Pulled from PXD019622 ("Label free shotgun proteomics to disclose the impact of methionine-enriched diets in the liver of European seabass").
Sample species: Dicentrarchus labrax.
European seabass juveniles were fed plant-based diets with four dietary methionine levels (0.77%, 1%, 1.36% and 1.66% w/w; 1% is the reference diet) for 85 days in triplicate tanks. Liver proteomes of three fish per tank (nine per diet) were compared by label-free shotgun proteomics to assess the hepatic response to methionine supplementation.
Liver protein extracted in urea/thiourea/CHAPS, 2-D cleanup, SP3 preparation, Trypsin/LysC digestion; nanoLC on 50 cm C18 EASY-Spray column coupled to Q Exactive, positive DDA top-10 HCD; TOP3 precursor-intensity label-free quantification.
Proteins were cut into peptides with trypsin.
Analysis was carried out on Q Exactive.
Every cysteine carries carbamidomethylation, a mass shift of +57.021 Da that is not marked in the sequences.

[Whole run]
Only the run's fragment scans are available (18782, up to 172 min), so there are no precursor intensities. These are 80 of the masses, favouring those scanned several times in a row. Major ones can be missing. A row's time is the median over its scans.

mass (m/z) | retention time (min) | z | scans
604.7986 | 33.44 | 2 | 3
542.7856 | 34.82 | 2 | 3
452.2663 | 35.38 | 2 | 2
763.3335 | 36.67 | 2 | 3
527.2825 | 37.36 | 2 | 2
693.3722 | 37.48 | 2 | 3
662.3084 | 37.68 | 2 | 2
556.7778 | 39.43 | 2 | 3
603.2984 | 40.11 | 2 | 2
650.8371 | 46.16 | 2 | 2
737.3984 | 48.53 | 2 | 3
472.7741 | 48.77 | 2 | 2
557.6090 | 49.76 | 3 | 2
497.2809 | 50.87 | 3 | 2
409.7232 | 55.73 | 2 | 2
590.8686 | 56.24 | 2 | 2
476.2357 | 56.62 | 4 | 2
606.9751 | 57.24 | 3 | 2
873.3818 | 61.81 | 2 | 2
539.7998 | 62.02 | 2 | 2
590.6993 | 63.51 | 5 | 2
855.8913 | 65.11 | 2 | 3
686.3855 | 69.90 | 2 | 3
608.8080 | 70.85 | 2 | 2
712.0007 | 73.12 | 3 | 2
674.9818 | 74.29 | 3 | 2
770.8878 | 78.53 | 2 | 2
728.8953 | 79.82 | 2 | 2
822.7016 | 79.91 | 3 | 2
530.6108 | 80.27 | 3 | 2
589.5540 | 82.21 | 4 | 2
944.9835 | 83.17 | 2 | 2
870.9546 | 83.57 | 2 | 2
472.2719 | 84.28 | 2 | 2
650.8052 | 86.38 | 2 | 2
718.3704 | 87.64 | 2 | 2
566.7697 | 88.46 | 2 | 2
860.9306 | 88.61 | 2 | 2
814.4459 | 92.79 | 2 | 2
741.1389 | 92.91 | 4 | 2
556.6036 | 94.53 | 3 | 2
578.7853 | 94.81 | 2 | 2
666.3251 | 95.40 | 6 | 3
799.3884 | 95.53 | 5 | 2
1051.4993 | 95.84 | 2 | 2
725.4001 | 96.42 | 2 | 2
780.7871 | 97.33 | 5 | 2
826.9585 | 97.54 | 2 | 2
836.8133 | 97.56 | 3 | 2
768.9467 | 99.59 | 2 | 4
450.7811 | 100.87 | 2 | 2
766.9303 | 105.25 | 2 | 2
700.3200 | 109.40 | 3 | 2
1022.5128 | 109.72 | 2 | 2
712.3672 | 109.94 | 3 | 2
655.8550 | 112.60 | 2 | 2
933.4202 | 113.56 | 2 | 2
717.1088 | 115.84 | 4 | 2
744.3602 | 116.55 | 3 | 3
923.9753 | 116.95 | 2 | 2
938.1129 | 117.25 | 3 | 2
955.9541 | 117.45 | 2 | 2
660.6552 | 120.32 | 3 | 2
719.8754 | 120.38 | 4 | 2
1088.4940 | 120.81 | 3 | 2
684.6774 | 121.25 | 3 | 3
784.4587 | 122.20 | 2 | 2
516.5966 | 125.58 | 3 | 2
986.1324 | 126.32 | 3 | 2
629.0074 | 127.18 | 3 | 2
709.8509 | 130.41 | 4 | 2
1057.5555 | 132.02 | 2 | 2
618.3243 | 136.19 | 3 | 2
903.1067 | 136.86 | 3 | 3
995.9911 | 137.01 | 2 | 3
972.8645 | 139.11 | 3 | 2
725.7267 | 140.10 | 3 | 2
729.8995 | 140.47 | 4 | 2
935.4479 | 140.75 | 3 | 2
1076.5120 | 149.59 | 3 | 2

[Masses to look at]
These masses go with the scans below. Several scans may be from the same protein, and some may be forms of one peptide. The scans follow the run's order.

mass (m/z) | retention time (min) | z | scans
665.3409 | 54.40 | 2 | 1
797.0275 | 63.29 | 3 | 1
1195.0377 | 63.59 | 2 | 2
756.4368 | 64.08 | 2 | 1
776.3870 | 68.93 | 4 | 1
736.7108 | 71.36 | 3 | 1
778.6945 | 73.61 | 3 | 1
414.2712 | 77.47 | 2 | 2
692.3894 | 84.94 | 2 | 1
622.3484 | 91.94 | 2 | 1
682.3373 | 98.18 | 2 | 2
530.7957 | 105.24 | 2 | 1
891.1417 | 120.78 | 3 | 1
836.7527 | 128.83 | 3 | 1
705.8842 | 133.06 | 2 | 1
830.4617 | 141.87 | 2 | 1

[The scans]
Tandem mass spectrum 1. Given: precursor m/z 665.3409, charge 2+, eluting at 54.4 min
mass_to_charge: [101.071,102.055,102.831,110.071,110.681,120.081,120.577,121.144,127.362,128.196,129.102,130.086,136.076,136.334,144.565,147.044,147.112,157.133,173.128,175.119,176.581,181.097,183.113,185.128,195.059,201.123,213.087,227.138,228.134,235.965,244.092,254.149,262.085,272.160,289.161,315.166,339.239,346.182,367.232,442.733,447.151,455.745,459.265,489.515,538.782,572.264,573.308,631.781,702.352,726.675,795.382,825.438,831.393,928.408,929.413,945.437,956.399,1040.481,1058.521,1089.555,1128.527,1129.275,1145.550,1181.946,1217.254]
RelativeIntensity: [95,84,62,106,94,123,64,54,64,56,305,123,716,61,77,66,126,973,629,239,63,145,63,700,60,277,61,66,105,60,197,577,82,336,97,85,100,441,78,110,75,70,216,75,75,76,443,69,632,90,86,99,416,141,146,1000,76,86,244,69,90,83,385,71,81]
Peak annotations:
- y1, 175.119
- y2, 289.161
- y3, 346.182
- y4, 459.265
- y5, 573.308
- y6, 702.352
- y7, 831.393
- y8, 945.437
- y9, 1058.521
- y10, 1145.550
- b2, 185.128
- b3, 272.160
- y8-17, 928.408
- y10-17, 1128.527
- b3-18, 254.149
- b4-18, 367.232
- a2, 157.133
- internal-LS-28, 173.128
- internal-LS-18, 183.113
- internal-LS, 201.123
- internal-LN, 228.134
- internal-NE, 244.092
- internal-SLN, 315.166
- immonium E, 102.055
- y8-17 iso1, 929.413
Best hit: ALSLNEENLGNR (high, 99%)

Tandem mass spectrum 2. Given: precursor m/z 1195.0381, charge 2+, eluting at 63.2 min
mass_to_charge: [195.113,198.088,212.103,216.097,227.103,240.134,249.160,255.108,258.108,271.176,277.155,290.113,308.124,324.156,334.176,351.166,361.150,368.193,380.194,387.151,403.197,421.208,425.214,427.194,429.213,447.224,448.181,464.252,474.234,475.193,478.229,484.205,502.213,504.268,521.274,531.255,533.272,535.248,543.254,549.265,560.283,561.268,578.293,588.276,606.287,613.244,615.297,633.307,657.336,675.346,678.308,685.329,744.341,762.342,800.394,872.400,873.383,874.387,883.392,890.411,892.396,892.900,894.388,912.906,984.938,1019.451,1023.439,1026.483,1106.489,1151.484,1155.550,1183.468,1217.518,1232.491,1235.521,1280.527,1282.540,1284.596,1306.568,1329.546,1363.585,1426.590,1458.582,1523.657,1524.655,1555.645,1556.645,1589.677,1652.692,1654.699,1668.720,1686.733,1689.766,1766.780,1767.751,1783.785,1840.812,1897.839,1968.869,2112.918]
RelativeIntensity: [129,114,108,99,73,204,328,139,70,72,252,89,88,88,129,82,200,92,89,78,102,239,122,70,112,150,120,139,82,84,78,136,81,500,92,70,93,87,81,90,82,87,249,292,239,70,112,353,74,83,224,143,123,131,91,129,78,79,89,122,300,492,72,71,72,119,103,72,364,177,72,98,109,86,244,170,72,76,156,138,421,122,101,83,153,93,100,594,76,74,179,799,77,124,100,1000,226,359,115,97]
Peak annotations:
- y4, 504.268
- y5, 633.307
- y7, 890.411
- y8, 1019.451
- y9, 1106.489
- y10, 1235.521
- y11, 1306.568
- y12, 1363.585
- y14, 1589.677
- y15, 1686.733
- y16, 1783.785
- y16(2+), 892.396
- y17, 1840.812
- y18, 1897.839
- y19, 1968.869
- y19(2+), 984.938
- y21, 2112.918
- b2, 277.155
- b3, 334.176
- b4, 421.208
- b6, 549.265
- b7, 606.287
- b9, 800.394
- b11, 1026.483
- y5-18, 615.297
- y6-18, 744.341
- y7-18, 872.400
- y7-17, 873.383
- y10-18, 1217.518
- y15-18, 1668.720
- y16-18(2+), 883.392
- b4-18, 403.197
- b5-18, 474.234
- b6-18, 531.255
- b7-18, 588.276
- b8-18, 685.329
- a2, 249.160
- a6, 521.274
- a7, 578.293
- internal-PP, 195.113
- internal-GSA-18, 198.088
- internal-GGP, 212.103
- internal-GSA, 216.097
- internal-PE, 227.103
- internal-EQ, 258.108
- internal-YGS-18, 290.113
- internal-YGS, 308.124
- internal-PPE, 324.156
- internal-EQE, 387.151
- internal-PPPEG, 478.229
- internal-PEGAE, 484.205
- internal-EEKD, 502.213
- y7-17 iso1, 874.387
- y16(2+) iso1, 892.900
Best hit: LYGSAGGPPPEGAESEQEEKDEL (high, 99%)

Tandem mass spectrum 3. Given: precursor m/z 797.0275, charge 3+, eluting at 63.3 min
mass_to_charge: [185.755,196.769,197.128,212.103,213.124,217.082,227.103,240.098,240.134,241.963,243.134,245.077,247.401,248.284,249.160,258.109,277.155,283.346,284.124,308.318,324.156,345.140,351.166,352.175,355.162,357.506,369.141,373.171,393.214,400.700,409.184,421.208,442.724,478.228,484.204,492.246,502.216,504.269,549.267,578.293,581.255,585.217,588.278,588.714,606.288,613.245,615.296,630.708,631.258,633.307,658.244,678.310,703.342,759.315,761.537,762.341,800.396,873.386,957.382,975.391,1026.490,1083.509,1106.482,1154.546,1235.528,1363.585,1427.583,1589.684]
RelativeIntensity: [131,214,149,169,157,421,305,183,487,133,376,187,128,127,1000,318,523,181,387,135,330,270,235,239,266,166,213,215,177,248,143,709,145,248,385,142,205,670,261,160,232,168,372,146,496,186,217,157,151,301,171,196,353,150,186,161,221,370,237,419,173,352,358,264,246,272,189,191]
The same neutral mass as scan 2, in a different charge state and at about the same time. Recurring here: that scan's b9, b11, y4, y5, y9, y10, y12 and y14.
Peak annotations:
- y4, 504.269
- y5, 633.307
- y9, 1106.482
- y10, 1235.528
- y12, 1363.585
- y14, 1589.684
- b2, 277.155
- b4, 421.208
- b5, 492.246
- b6, 549.267
- b7, 606.288
- b8, 703.342
- b9, 800.396
- b11, 1026.490
- b12, 1083.509
- b13, 1154.546
- y2-18, 243.134
- y5-18, 615.296
- y7-17, 873.386
- b7-18, 588.278
- a2, 249.160
- a4, 393.214
- a7, 578.293
- internal-GGP, 212.103
- internal-ES, 217.082
- internal-PE, 227.103
- internal-EQ-18, 240.098
- internal-DE, 245.077
- internal-EQ, 258.109
- internal-PEG, 284.124
- internal-PPE, 324.156
- internal-SEQ, 345.140
- internal-PEGA, 355.162
- internal-EKD, 373.171
- internal-PPPEG, 478.228
- internal-PEGAE, 484.204
- internal-EEKD, 502.216
- internal-PPEGAE, 581.255
Best hit: LYGSAGGPPPEGAESEQEEKDEL (high, 99%)

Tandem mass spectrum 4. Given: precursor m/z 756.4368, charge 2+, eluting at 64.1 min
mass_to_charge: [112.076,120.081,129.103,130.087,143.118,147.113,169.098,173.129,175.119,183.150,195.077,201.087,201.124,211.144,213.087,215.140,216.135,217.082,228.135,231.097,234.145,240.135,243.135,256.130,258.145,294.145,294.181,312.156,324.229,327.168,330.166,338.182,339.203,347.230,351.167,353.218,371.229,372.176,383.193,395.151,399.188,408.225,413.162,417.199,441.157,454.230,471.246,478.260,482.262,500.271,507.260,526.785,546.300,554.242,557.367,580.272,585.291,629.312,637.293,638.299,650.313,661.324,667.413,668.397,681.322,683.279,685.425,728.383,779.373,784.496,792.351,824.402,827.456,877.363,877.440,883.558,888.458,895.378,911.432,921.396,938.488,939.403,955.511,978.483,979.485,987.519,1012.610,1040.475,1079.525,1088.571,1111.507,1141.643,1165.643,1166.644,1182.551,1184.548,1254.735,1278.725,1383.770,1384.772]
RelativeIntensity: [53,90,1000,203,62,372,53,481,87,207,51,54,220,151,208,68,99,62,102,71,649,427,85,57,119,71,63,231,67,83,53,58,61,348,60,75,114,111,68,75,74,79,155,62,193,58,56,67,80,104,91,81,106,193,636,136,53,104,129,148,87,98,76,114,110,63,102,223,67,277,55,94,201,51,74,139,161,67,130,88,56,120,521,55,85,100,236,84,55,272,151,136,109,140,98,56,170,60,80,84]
Peak annotations:
- y1, 147.113
- y2, 234.145
- y3, 347.230
- y5, 557.367
- y6, 685.425
- y7, 784.496
- y8, 883.558
- y9, 1012.610
- y10, 1141.643
- y11, 1254.735
- y12, 1383.770
- b2, 258.145
- b3, 371.229
- b4, 500.271
- b5, 629.312
- b6, 728.383
- b7, 827.456
- b8, 955.511
- b8(2+), 478.260
- b9(2+), 526.785
- b10, 1165.643
- b11, 1278.725
- y1-18, 129.103
- y1-17, 130.087
- y2-18, 216.135
- y6-18, 667.413
- y6-17, 668.397
- b2-18, 240.135
- b3-18, 353.218
- b4-18, 482.262
- b8-17, 938.488
- internal-IS-28, 173.129
- internal-PI-28, 183.150
- internal-IS, 201.124
- internal-PI, 211.144
- internal-EL-28, 215.140
- internal-VQ, 228.135
- internal-EL, 243.135
- internal-PII, 324.229
- internal-QPI, 339.203
- internal-ELE, 372.176
- internal-LEEV, 471.246
- b10 iso1, 1166.644
- y12 iso1, 1384.772
Best hit: KELEEVVQPIISK (high, 99%)

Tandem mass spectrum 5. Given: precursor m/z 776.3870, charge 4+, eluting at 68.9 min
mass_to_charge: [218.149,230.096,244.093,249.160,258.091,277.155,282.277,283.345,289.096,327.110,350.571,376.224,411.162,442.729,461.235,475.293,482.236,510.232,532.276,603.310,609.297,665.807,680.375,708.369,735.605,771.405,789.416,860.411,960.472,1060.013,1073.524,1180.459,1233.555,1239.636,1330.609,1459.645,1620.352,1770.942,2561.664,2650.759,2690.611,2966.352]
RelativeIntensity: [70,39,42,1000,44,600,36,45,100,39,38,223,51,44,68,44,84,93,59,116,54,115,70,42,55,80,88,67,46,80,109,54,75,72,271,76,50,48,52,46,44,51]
Peak annotations:
- y2, 218.149
- y4, 461.235
- y5, 532.276
- y6, 603.310
- y8, 860.411
- y11, 1073.524
- y12, 1233.555
- y13, 1330.609
- y13(2+), 665.807
- y14, 1459.645
- y20(2+), 1060.013
- b2, 277.155
- b3, 376.224
- b4, 475.293
- a2, 249.160
- internal-PC-28, 230.096
- internal-NE, 244.093
- internal-PC, 258.091
- internal-TDGH, 411.162
Best hit: YIVVVTDGHPITGYKEPCGGVQEAANEAK (fairly high, 90%)

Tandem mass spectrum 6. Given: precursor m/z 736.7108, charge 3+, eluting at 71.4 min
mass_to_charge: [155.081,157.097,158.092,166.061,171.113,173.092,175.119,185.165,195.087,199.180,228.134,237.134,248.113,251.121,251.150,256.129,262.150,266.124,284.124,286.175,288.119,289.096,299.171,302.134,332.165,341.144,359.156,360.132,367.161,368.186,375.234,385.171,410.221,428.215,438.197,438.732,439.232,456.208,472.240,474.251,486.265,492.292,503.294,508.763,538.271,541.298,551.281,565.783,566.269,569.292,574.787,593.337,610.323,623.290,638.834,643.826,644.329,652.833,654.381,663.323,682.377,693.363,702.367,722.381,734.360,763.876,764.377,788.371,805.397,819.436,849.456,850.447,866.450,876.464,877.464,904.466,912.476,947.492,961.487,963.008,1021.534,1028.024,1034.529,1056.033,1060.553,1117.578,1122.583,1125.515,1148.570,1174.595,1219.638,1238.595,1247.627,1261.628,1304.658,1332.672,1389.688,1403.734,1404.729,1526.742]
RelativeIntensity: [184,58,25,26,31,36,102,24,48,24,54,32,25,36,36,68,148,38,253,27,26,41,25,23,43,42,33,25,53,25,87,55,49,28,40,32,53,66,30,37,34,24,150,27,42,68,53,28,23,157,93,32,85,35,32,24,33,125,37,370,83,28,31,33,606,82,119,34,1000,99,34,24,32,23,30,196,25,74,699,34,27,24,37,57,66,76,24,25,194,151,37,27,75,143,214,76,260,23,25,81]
Peak annotations:
- y1, 175.119
- y2, 262.150
- y3, 375.234
- y4, 503.294
- y5, 663.323
- y5(2+), 332.165
- y6, 734.360
- y7, 805.397
- y8, 904.466
- y9, 961.487
- y10, 1060.553
- y11, 1117.578
- y12, 1174.595
- y13, 1261.628
- y14, 1332.672
- y15, 1389.688
- y16, 1526.742
- y16(2+), 763.876
- y19(2+), 912.476
- y20(2+), 963.008
- y22(2+), 1056.033
- b2, 155.081
- b3, 284.124
- b4, 385.171
- b5, 456.208
- b6, 569.292
- b7, 682.377
- b8, 819.436
- b8(2+), 410.221
- b9, 876.464
- b9(2+), 438.732
- b10, 947.492
- b10(2+), 474.251
- b11, 1034.529
- b13, 1148.570
- b13(2+), 574.787
- b14, 1247.627
- b15, 1304.658
- b15(2+), 652.833
- b16, 1403.734
- b16(2+), 702.367
- y1-17, 158.092
- y4-17, 486.265
- y7-17, 788.371
- y9-18(2+), 472.240
- b4-18, 367.161
- b5-18, 438.197
- b6-18, 551.281
- b11-18(2+), 508.763
- b13-18(2+), 565.783
- b15-18(2+), 643.826
- b16-18(2+), 693.363
- a3, 256.129
- a5, 428.215
- a6, 541.298
- a7, 654.381
- a14, 1219.638
- internal-GV, 157.097
- internal-VA, 171.113
- internal-TA, 173.092
- internal-HG, 195.087
- internal-GVA, 228.134
- internal-IH, 251.150
- internal-HGA, 266.124
- internal-TAL, 286.175
- internal-GET, 288.119
- internal-CQ, 289.096
- internal-GVAA, 299.171
- internal-ETA, 302.134
- internal-GETA, 359.156
- internal-ACQ, 360.132
- b15-18(2+) iso1, 644.329
- y16(2+) iso1, 764.377
- b16 iso1, 1404.729
Best hit: PGETALIHGASGGVGVAACQLSR (high, 99%)

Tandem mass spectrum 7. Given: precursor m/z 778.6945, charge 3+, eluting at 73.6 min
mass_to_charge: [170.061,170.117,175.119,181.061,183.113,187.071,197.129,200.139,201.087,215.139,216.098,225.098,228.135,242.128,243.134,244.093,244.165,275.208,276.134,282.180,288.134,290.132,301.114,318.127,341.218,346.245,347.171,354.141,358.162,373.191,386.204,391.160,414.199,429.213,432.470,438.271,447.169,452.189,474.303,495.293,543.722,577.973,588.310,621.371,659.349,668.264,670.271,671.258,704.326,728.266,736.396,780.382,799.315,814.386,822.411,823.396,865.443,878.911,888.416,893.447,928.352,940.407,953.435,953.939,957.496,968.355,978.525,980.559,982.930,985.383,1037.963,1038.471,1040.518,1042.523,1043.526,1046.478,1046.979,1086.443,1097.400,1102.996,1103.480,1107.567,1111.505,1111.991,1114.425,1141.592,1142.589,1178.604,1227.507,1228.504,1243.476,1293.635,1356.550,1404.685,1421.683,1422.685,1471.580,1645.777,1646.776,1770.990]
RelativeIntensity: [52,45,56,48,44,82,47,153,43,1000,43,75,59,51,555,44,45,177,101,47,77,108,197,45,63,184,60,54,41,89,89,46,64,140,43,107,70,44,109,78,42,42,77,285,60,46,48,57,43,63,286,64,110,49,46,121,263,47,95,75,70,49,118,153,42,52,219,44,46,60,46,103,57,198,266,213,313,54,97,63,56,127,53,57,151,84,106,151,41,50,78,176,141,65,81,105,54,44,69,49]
Peak annotations:
- y2, 275.208
- y3, 346.245
- y4, 474.303
- y5, 621.371
- y6, 736.396
- y7, 865.443
- y8, 978.525
- y9, 1107.567
- y10, 1178.604
- y11, 1293.635
- y12, 1421.683
- y14, 1645.777
- y14(2+), 823.396
- y16(2+), 953.435
- y17(2+), 1046.478
- b2, 243.134
- b3, 429.213
- b10, 1227.507
- b11, 1356.550
- y14-18(2+), 814.386
- y15-18(2+), 878.911
- y17-17(2+), 1037.963
- b11-17(2+), 670.271
- a2, 215.139
- internal-DA, 187.071
- internal-AK, 200.139
- internal-AE, 201.087
- internal-QD-28, 216.098
- internal-SH, 225.098
- internal-QD, 244.093
- internal-FQ, 276.134
- internal-WM-28, 290.132
- internal-WM, 318.127
- internal-FQA, 347.171
- internal-ESH, 354.141
- internal-LED, 358.162
- internal-DFQ, 391.160
- internal-EWM, 447.169
- internal-HQDA, 452.189
- y16(2+) iso1, 953.939
- y17-17(2+) iso1, 1038.471
- y17(2+) iso1, 1046.979
- b10 iso1, 1228.504
- y12 iso1, 1422.685
- y14 iso1, 1646.776
Best hit: IEWMESHQDAELEDFQAKK (high, 99%)

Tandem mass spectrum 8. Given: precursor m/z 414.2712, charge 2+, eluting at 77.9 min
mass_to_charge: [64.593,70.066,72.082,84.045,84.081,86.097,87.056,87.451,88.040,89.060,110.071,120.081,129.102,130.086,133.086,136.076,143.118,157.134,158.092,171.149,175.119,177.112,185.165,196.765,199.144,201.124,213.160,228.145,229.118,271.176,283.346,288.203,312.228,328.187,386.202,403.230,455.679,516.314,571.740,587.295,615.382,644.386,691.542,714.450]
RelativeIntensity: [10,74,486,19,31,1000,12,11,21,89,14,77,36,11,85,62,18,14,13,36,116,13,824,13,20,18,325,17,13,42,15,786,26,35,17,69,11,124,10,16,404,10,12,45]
Peak annotations:
- y1, 175.119
- y2, 288.203
- y3, 403.230
- y4, 516.314
- y5, 615.382
- y6, 714.450
- b2, 213.160
- b3, 312.228
- y1-17, 158.092
- y2-17, 271.176
- y3-17, 386.202
- a2, 185.165
- internal-VV-28, 171.149
- internal-VV, 199.144
- internal-LD-28, 201.124
- internal-LD, 229.118
- internal-VLD, 328.187
- immonium V, 72.082
- immonium L/I, 86.097
- immonium D, 88.040
Best hit: LVVLDIR (high, 98%)

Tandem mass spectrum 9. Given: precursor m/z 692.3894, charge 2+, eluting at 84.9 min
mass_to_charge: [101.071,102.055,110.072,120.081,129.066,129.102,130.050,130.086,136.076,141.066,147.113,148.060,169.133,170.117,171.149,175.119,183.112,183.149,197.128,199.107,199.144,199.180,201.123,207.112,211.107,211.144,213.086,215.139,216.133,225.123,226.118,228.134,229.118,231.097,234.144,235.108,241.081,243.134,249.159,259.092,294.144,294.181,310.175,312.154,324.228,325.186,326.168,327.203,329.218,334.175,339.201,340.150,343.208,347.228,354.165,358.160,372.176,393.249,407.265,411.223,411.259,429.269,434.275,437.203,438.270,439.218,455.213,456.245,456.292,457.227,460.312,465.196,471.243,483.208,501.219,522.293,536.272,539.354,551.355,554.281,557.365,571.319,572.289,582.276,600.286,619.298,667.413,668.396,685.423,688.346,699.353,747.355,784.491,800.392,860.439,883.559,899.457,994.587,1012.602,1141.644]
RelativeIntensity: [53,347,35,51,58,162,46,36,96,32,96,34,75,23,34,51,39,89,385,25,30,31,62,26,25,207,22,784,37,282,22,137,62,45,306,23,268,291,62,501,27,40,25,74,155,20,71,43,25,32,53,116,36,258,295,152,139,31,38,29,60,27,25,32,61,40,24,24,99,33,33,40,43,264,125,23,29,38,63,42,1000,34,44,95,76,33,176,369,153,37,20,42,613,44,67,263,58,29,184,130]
Relative to scan 4, the neutral mass is about 128.09 Da lighter. Recurring here: scan 4's y2, y3, y5, y6, y7, y8, y9 and y10. Shifted by that mass: that scan's b3 to 243.134 (b2 here), b4 to 372.176 (b3 here), b5 to 501.219 (b4 here), b6 to 600.286 (b5 here), b7 to 699.353 (b6 here).
Peak annotations:
- y1, 147.113
- y2, 234.144
- y3, 347.228
- y4, 460.312
- y5, 557.365
- y6, 685.423
- y7, 784.491
- y8, 883.559
- y9, 1012.602
- y10, 1141.644
- b2, 243.134
- b3, 372.176
- b4, 501.219
- b5, 600.286
- b6, 699.353
- y1-18, 129.102
- y1-17, 130.086
- y2-18, 216.133
- y3-18, 329.218
- y5-18, 539.354
- y6-18, 667.413
- y6-17, 668.396
- y9-18, 994.587
- b2-18, 225.123
- b3-18, 354.165
- b4-18, 483.208
- b5-18, 582.276
- a1, 102.055
- a2, 215.139
- a5, 572.289
- internal-VV-28, 171.149
- internal-IS-18, 183.112
- internal-PI-28, 183.149
- internal-VV, 199.144
- internal-IS, 201.123
- internal-EV-18, 211.107
- internal-PI, 211.144
- internal-QP, 226.118
- internal-VQ, 228.134
- internal-EV, 229.118
- internal-EE-28, 231.097
- internal-EE-18, 241.081
- internal-EE, 259.092
- internal-PII, 324.228
- internal-VQP, 325.186
- internal-VVQ, 327.203
- internal-QPI, 339.201
- internal-EEV-18, 340.150
- internal-EEV, 358.160
- internal-PIIS, 411.259
- internal-VQPI, 438.270
- internal-EVVQ, 456.245
- internal-EEVV, 457.227
- internal-LEEV, 471.243
- immonium Q, 101.071
Best hit: ELEEVVQPIISK (high, 99%)

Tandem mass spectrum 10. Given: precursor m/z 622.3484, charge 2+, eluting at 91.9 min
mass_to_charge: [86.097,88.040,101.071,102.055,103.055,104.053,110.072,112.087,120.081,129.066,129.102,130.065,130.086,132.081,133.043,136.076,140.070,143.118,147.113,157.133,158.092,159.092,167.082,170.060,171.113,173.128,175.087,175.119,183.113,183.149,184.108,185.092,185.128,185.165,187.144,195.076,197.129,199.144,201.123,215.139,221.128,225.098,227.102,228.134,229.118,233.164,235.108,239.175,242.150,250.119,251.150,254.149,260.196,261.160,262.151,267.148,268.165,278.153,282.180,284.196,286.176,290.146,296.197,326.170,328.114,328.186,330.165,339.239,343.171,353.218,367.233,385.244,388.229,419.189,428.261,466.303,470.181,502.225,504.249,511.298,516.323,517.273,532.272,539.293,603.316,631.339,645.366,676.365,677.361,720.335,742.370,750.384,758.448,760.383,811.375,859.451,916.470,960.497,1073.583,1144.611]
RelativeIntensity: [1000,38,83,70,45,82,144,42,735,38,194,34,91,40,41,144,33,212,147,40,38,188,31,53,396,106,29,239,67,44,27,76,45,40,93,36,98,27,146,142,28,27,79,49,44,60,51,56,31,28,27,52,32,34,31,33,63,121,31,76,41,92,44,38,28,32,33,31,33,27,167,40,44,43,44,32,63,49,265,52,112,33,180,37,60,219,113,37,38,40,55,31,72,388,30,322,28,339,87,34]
Peak annotations:
- y1, 175.119
- y2, 290.146
- y3, 419.189
- y4, 532.272
- y5, 631.339
- y6, 760.383
- y7, 859.451
- y8, 960.497
- y9, 1073.583
- y10, 1144.611
- b2, 171.113
- b3, 284.196
- b4, 385.244
- y1-17, 158.092
- y6-18, 742.370
- b4-18, 367.233
- b5-18, 466.303
- a2, 143.118
- internal-AL-28, 157.133
- internal-TV-28, 173.128
- internal-TV-18, 183.113
- internal-AL, 185.128
- internal-LT-28, 187.144
- internal-LT-18, 197.129
- internal-TV, 201.123
- internal-LT, 215.139
- internal-VE, 229.118
- internal-ALT-18, 268.165
- internal-ALT, 286.176
- internal-VEV, 328.186
- internal-TVE, 330.165
- immonium L/I, 86.097
- immonium D, 88.040
- immonium E, 102.055
- immonium R-17, 112.087
Best hit: VALTVEVLEDR (high, 99%)

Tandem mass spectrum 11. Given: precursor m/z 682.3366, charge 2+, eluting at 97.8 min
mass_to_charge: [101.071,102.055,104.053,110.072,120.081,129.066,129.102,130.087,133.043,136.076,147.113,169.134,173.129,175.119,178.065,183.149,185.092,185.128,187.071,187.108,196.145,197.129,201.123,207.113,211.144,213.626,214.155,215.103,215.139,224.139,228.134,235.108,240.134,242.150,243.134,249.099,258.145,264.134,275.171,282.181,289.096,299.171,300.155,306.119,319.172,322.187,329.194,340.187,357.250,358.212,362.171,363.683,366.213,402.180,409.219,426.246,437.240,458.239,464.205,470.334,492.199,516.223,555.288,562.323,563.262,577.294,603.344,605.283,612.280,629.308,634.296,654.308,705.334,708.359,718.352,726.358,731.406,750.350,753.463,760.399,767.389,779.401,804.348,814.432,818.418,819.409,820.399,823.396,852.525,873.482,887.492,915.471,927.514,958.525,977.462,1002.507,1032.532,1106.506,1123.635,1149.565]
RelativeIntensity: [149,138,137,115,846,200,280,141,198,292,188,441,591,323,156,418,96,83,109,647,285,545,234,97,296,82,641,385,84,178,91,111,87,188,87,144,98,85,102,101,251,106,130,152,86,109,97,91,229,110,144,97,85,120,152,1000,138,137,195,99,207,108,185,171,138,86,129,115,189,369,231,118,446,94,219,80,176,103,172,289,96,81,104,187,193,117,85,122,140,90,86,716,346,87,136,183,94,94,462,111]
Peak annotations:
- y1, 175.119
- y4, 563.262
- y5, 634.296
- y6, 705.334
- y7, 818.418
- y8, 915.471
- y8(2+), 458.239
- y9, 1002.507
- y10, 1149.565
- b2, 215.103
- b3, 362.171
- a2, 187.108
- internal-PLA, 282.181
- immonium E, 102.055
- immonium F, 120.081
- immonium C(cam), 133.043
Best hit: DVFSPLAAECVR (high, 99%)

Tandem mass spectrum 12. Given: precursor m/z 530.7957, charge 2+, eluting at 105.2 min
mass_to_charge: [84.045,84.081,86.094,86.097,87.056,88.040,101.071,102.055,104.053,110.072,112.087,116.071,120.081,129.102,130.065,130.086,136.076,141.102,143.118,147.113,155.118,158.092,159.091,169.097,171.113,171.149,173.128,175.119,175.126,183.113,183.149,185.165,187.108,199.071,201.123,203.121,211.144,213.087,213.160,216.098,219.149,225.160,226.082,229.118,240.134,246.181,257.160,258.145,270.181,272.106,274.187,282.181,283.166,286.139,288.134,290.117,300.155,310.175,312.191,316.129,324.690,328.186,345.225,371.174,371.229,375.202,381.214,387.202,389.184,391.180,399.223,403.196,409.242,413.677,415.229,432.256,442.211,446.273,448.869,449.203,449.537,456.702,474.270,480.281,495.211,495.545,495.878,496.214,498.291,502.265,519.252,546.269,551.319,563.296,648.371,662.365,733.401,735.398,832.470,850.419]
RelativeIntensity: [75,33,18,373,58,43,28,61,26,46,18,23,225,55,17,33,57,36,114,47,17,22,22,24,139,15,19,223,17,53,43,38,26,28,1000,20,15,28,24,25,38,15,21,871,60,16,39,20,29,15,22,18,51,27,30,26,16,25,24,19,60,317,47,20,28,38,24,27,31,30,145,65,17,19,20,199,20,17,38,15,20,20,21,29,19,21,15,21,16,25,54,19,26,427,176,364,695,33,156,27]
Peak annotations:
- y1, 175.119
- y2, 274.187
- y3, 345.225
- y4, 432.256
- y5, 563.296
- y6, 662.365
- y7, 733.401
- y8, 832.470
- b2, 229.118
- b3, 328.186
- b4, 399.223
- b5, 498.291
- y1-17, 158.092
- y2-17, 257.160
- y4-17, 415.229
- y5-17, 546.269
- b3-18, 310.175
- b4-18, 381.214
- b5-18, 480.281
- a1, 88.040
- a2, 201.123
- a4, 371.229
- internal-VA-28, 143.118
- internal-VA, 171.113
- internal-LV-28, 185.165
- internal-LV, 213.160
- internal-SAV-18, 240.134
- internal-SAV, 258.145
- internal-VAV, 270.181
- internal-MSA-18, 272.106
- internal-MSA, 290.117
- internal-AVMS, 389.184
- immonium L/I, 86.097
- immonium M, 104.053
- immonium R-17, 112.087
Best hit: DLVAVMSAVR (high, 99%)

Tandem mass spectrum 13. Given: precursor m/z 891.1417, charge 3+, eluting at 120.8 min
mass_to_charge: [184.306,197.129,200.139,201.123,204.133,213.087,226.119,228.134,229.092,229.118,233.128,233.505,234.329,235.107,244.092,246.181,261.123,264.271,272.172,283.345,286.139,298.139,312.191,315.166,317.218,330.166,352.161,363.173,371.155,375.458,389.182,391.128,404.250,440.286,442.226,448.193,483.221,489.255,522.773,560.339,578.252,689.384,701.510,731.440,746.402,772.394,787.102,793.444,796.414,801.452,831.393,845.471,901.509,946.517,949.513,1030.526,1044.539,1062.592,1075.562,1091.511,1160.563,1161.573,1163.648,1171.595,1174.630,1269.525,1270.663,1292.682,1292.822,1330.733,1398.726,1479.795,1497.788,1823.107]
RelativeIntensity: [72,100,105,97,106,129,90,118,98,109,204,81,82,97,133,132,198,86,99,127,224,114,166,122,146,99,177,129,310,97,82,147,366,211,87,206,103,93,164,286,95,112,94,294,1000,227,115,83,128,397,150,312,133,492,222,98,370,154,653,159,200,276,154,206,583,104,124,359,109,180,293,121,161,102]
Peak annotations:
- y2, 246.181
- y3, 317.218
- y4, 404.250
- y6, 560.339
- y7, 689.384
- y8, 746.402
- y9, 845.471
- y10, 946.517
- y11, 1075.562
- y12, 1174.630
- b4, 440.286
- b7, 801.452
- b11, 1171.595
- b12, 1270.663
- b14, 1398.726
- b15, 1497.788
- b15-18, 1479.795
- internal-TV, 201.123
- internal-VAG, 228.134
- internal-VE, 229.118
- internal-PY-28, 233.128
- internal-GEG, 244.092
- internal-PY, 261.123
- internal-DVA, 286.139
- internal-PTL, 312.191
- internal-GVSA, 315.166
- internal-VET, 330.166
- internal-PGTD, 371.155
Best hit: KPTLPYTPGTDVAGVVETVGEGVSAVK (high, 99%)

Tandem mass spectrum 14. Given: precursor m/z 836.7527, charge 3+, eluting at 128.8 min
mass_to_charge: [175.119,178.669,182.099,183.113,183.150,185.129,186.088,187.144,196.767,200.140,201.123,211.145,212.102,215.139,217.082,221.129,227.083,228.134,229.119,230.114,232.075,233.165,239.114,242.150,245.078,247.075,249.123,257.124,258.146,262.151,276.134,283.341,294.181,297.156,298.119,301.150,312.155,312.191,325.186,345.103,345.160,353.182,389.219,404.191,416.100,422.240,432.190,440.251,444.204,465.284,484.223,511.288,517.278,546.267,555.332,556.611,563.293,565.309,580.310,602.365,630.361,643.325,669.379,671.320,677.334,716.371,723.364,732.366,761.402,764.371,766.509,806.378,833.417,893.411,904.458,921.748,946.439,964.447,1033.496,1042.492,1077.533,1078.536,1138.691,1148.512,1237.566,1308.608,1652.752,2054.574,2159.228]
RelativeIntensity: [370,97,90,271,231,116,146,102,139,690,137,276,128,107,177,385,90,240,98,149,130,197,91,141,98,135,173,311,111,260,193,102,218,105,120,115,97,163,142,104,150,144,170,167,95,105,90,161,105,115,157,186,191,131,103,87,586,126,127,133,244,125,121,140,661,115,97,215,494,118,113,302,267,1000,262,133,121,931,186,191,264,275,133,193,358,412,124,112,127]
Peak annotations:
- y1, 175.119
- y4, 563.293
- y5, 677.334
- y6, 806.378
- y7, 893.411
- y8, 964.447
- y9, 1077.533
- y10, 1237.566
- y11, 1308.608
- b3, 389.219
- b4, 517.278
- b5, 630.361
- b6, 761.402
- y4-17, 546.267
- y8-18, 946.439
- a2, 233.165
- a5, 602.365
- internal-PLT-18, 294.181
- internal-TQA, 301.150
- internal-PLT, 312.191
- internal-ACL, 345.160
- internal-FQQ, 404.191
- internal-CLAS, 432.190
- internal-PLTQ, 440.251
- internal-PLTQA, 511.288
- internal-PLTQAC, 671.320
- y9 iso1, 1078.536
Best hit: LFQQLMPLTQACLASENPYQR (high, 99%)

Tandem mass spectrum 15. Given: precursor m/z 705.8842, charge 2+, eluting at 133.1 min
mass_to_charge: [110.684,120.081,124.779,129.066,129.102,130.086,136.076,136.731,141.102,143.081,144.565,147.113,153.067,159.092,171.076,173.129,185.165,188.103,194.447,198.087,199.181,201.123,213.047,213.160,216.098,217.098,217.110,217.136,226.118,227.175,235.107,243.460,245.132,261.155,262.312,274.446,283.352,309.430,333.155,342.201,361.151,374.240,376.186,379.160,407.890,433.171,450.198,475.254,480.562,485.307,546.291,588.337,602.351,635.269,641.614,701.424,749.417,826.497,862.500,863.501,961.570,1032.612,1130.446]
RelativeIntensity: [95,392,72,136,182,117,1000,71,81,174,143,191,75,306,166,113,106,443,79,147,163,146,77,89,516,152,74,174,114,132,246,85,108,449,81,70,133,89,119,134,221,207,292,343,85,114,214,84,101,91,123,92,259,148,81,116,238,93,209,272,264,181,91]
Peak annotations:
- y1, 147.113
- y2, 261.155
- y3, 374.240
- y5, 602.351
- y6, 749.417
- y7, 862.500
- y8, 961.570
- y9, 1032.612
- b2, 216.098
- b3, 379.160
- b4, 450.198
- y1-18, 129.102
- y1-17, 130.086
- b2-18, 198.087
- b3-18, 361.151
- b4-17, 433.171
- a2, 188.103
- internal-VL-28, 185.165
- internal-II-28, 199.181
- internal-VL, 213.160
- internal-II, 227.175
- internal-YA, 235.107
- internal-DII, 342.201
- internal-LFD, 376.186
- internal-VLFD, 475.254
- immonium F, 120.081
- immonium Y, 136.076
Best hit: NTYAVLFDIINK (high, 99%)

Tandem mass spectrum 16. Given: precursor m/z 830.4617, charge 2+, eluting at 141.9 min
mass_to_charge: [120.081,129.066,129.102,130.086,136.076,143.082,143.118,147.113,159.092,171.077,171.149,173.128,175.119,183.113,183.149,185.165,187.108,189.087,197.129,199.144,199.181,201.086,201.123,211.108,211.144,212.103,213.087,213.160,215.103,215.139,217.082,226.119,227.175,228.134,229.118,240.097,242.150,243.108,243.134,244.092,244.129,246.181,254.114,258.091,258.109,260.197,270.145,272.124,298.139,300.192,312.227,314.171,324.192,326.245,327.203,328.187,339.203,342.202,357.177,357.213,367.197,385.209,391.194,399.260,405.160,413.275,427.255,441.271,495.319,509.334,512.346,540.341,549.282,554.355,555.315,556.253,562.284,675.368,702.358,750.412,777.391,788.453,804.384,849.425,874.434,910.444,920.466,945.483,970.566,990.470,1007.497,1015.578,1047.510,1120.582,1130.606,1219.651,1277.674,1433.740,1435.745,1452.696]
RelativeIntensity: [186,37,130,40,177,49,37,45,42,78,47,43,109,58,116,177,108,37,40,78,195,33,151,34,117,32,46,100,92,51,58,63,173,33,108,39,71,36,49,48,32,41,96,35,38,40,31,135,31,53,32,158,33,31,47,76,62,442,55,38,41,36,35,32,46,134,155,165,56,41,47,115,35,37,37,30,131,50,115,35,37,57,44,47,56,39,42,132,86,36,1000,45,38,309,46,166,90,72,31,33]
Peak annotations:
- y1, 175.119
- y6, 750.412
- y7, 910.444
- y8, 1007.497
- y9, 1120.582
- y10, 1219.651
- y12, 1433.740
- b2, 227.175
- b3, 342.202
- b4, 441.271
- b5, 540.341
- y8-17, 990.470
- b3-18, 324.192
- a2, 199.181
- a4, 413.275
- a5, 512.346
- internal-VVL, 312.227
- internal-DVV, 314.171
- internal-LDV, 328.187
- internal-PCF, 405.160
- internal-LDVV, 427.255
- immonium F, 120.081
Best hit: LLDVVLPCFVETVR (high, 99%)

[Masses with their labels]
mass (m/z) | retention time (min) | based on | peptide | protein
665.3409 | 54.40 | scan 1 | ALSLNEENLGNR | EIF4BB
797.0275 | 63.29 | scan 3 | LYGSAGGPPPEGAESEQEEKDEL | hspa5
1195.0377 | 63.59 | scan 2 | LYGSAGGPPPEGAESEQEEKDEL | hspa5
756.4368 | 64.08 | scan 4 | KELEEVVQPIISK | hspa5
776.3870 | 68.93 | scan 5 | YIVVVTDGHPITGYKEPCGGVQEAANEAK | col6a1
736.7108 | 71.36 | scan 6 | PGETALIHGASGGVGVAACQLSR | cryz
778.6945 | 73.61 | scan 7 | IEWMESHQDAELEDFQAKK | hspa5
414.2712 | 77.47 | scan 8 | LVVLDIR | psme1
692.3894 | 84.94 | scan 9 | ELEEVVQPIISK | hspa5
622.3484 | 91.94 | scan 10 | VALTVEVLEDR | lta4h
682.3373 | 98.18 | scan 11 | DVFSPLAAECVR | Importin 4 (A0A8C4E1N5)
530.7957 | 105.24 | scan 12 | DLVAVMSAVR | lta4h
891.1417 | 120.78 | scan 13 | KPTLPYTPGTDVAGVVETVGEGVSAVK | cryz
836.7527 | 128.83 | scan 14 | LFQQLMPLTQACLASENPYQR | Importin 4 (A0A8C4E1N5)
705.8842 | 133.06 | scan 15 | NTYAVLFDIINK | psme1
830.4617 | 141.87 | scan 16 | LLDVVLPCFVETVR | Importin 4 (A0A8C4E1N5)

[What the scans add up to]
- Scans 2, 3, 4, 7 and 9: 4 peptides of Endoplasmic reticulum chaperone BIP (hspa5, A0A8C4DJ82). These scans cover residues 603-657 of its 657 residues.
- Scans 6 and 13: 2 peptides of Enoyl reductase (ER) domain-containing protein (cryz, A0A8P4GK09). These scans cover residues 66-92 and 152-174 of its 333 residues.
- Scans 8 and 15: 2 peptides of Proteasome activator complex subunit 1 (psme1, A0A8C4DS45). These scans cover residues 217-235 of its 252 residues.
- Scans 10 and 12: 2 peptides of Leukotriene A(4) hydrolase (lta4h, A0A8P4G1J4). These scans cover residues 36-46 and 163-172 of its 615 residues.
- Scans 11, 14 and 16: 3 peptides of Importin 4 (A0A8C4E1N5). These scans cover residues 364-384, 573-584 and 767-780 of its 1108 residues.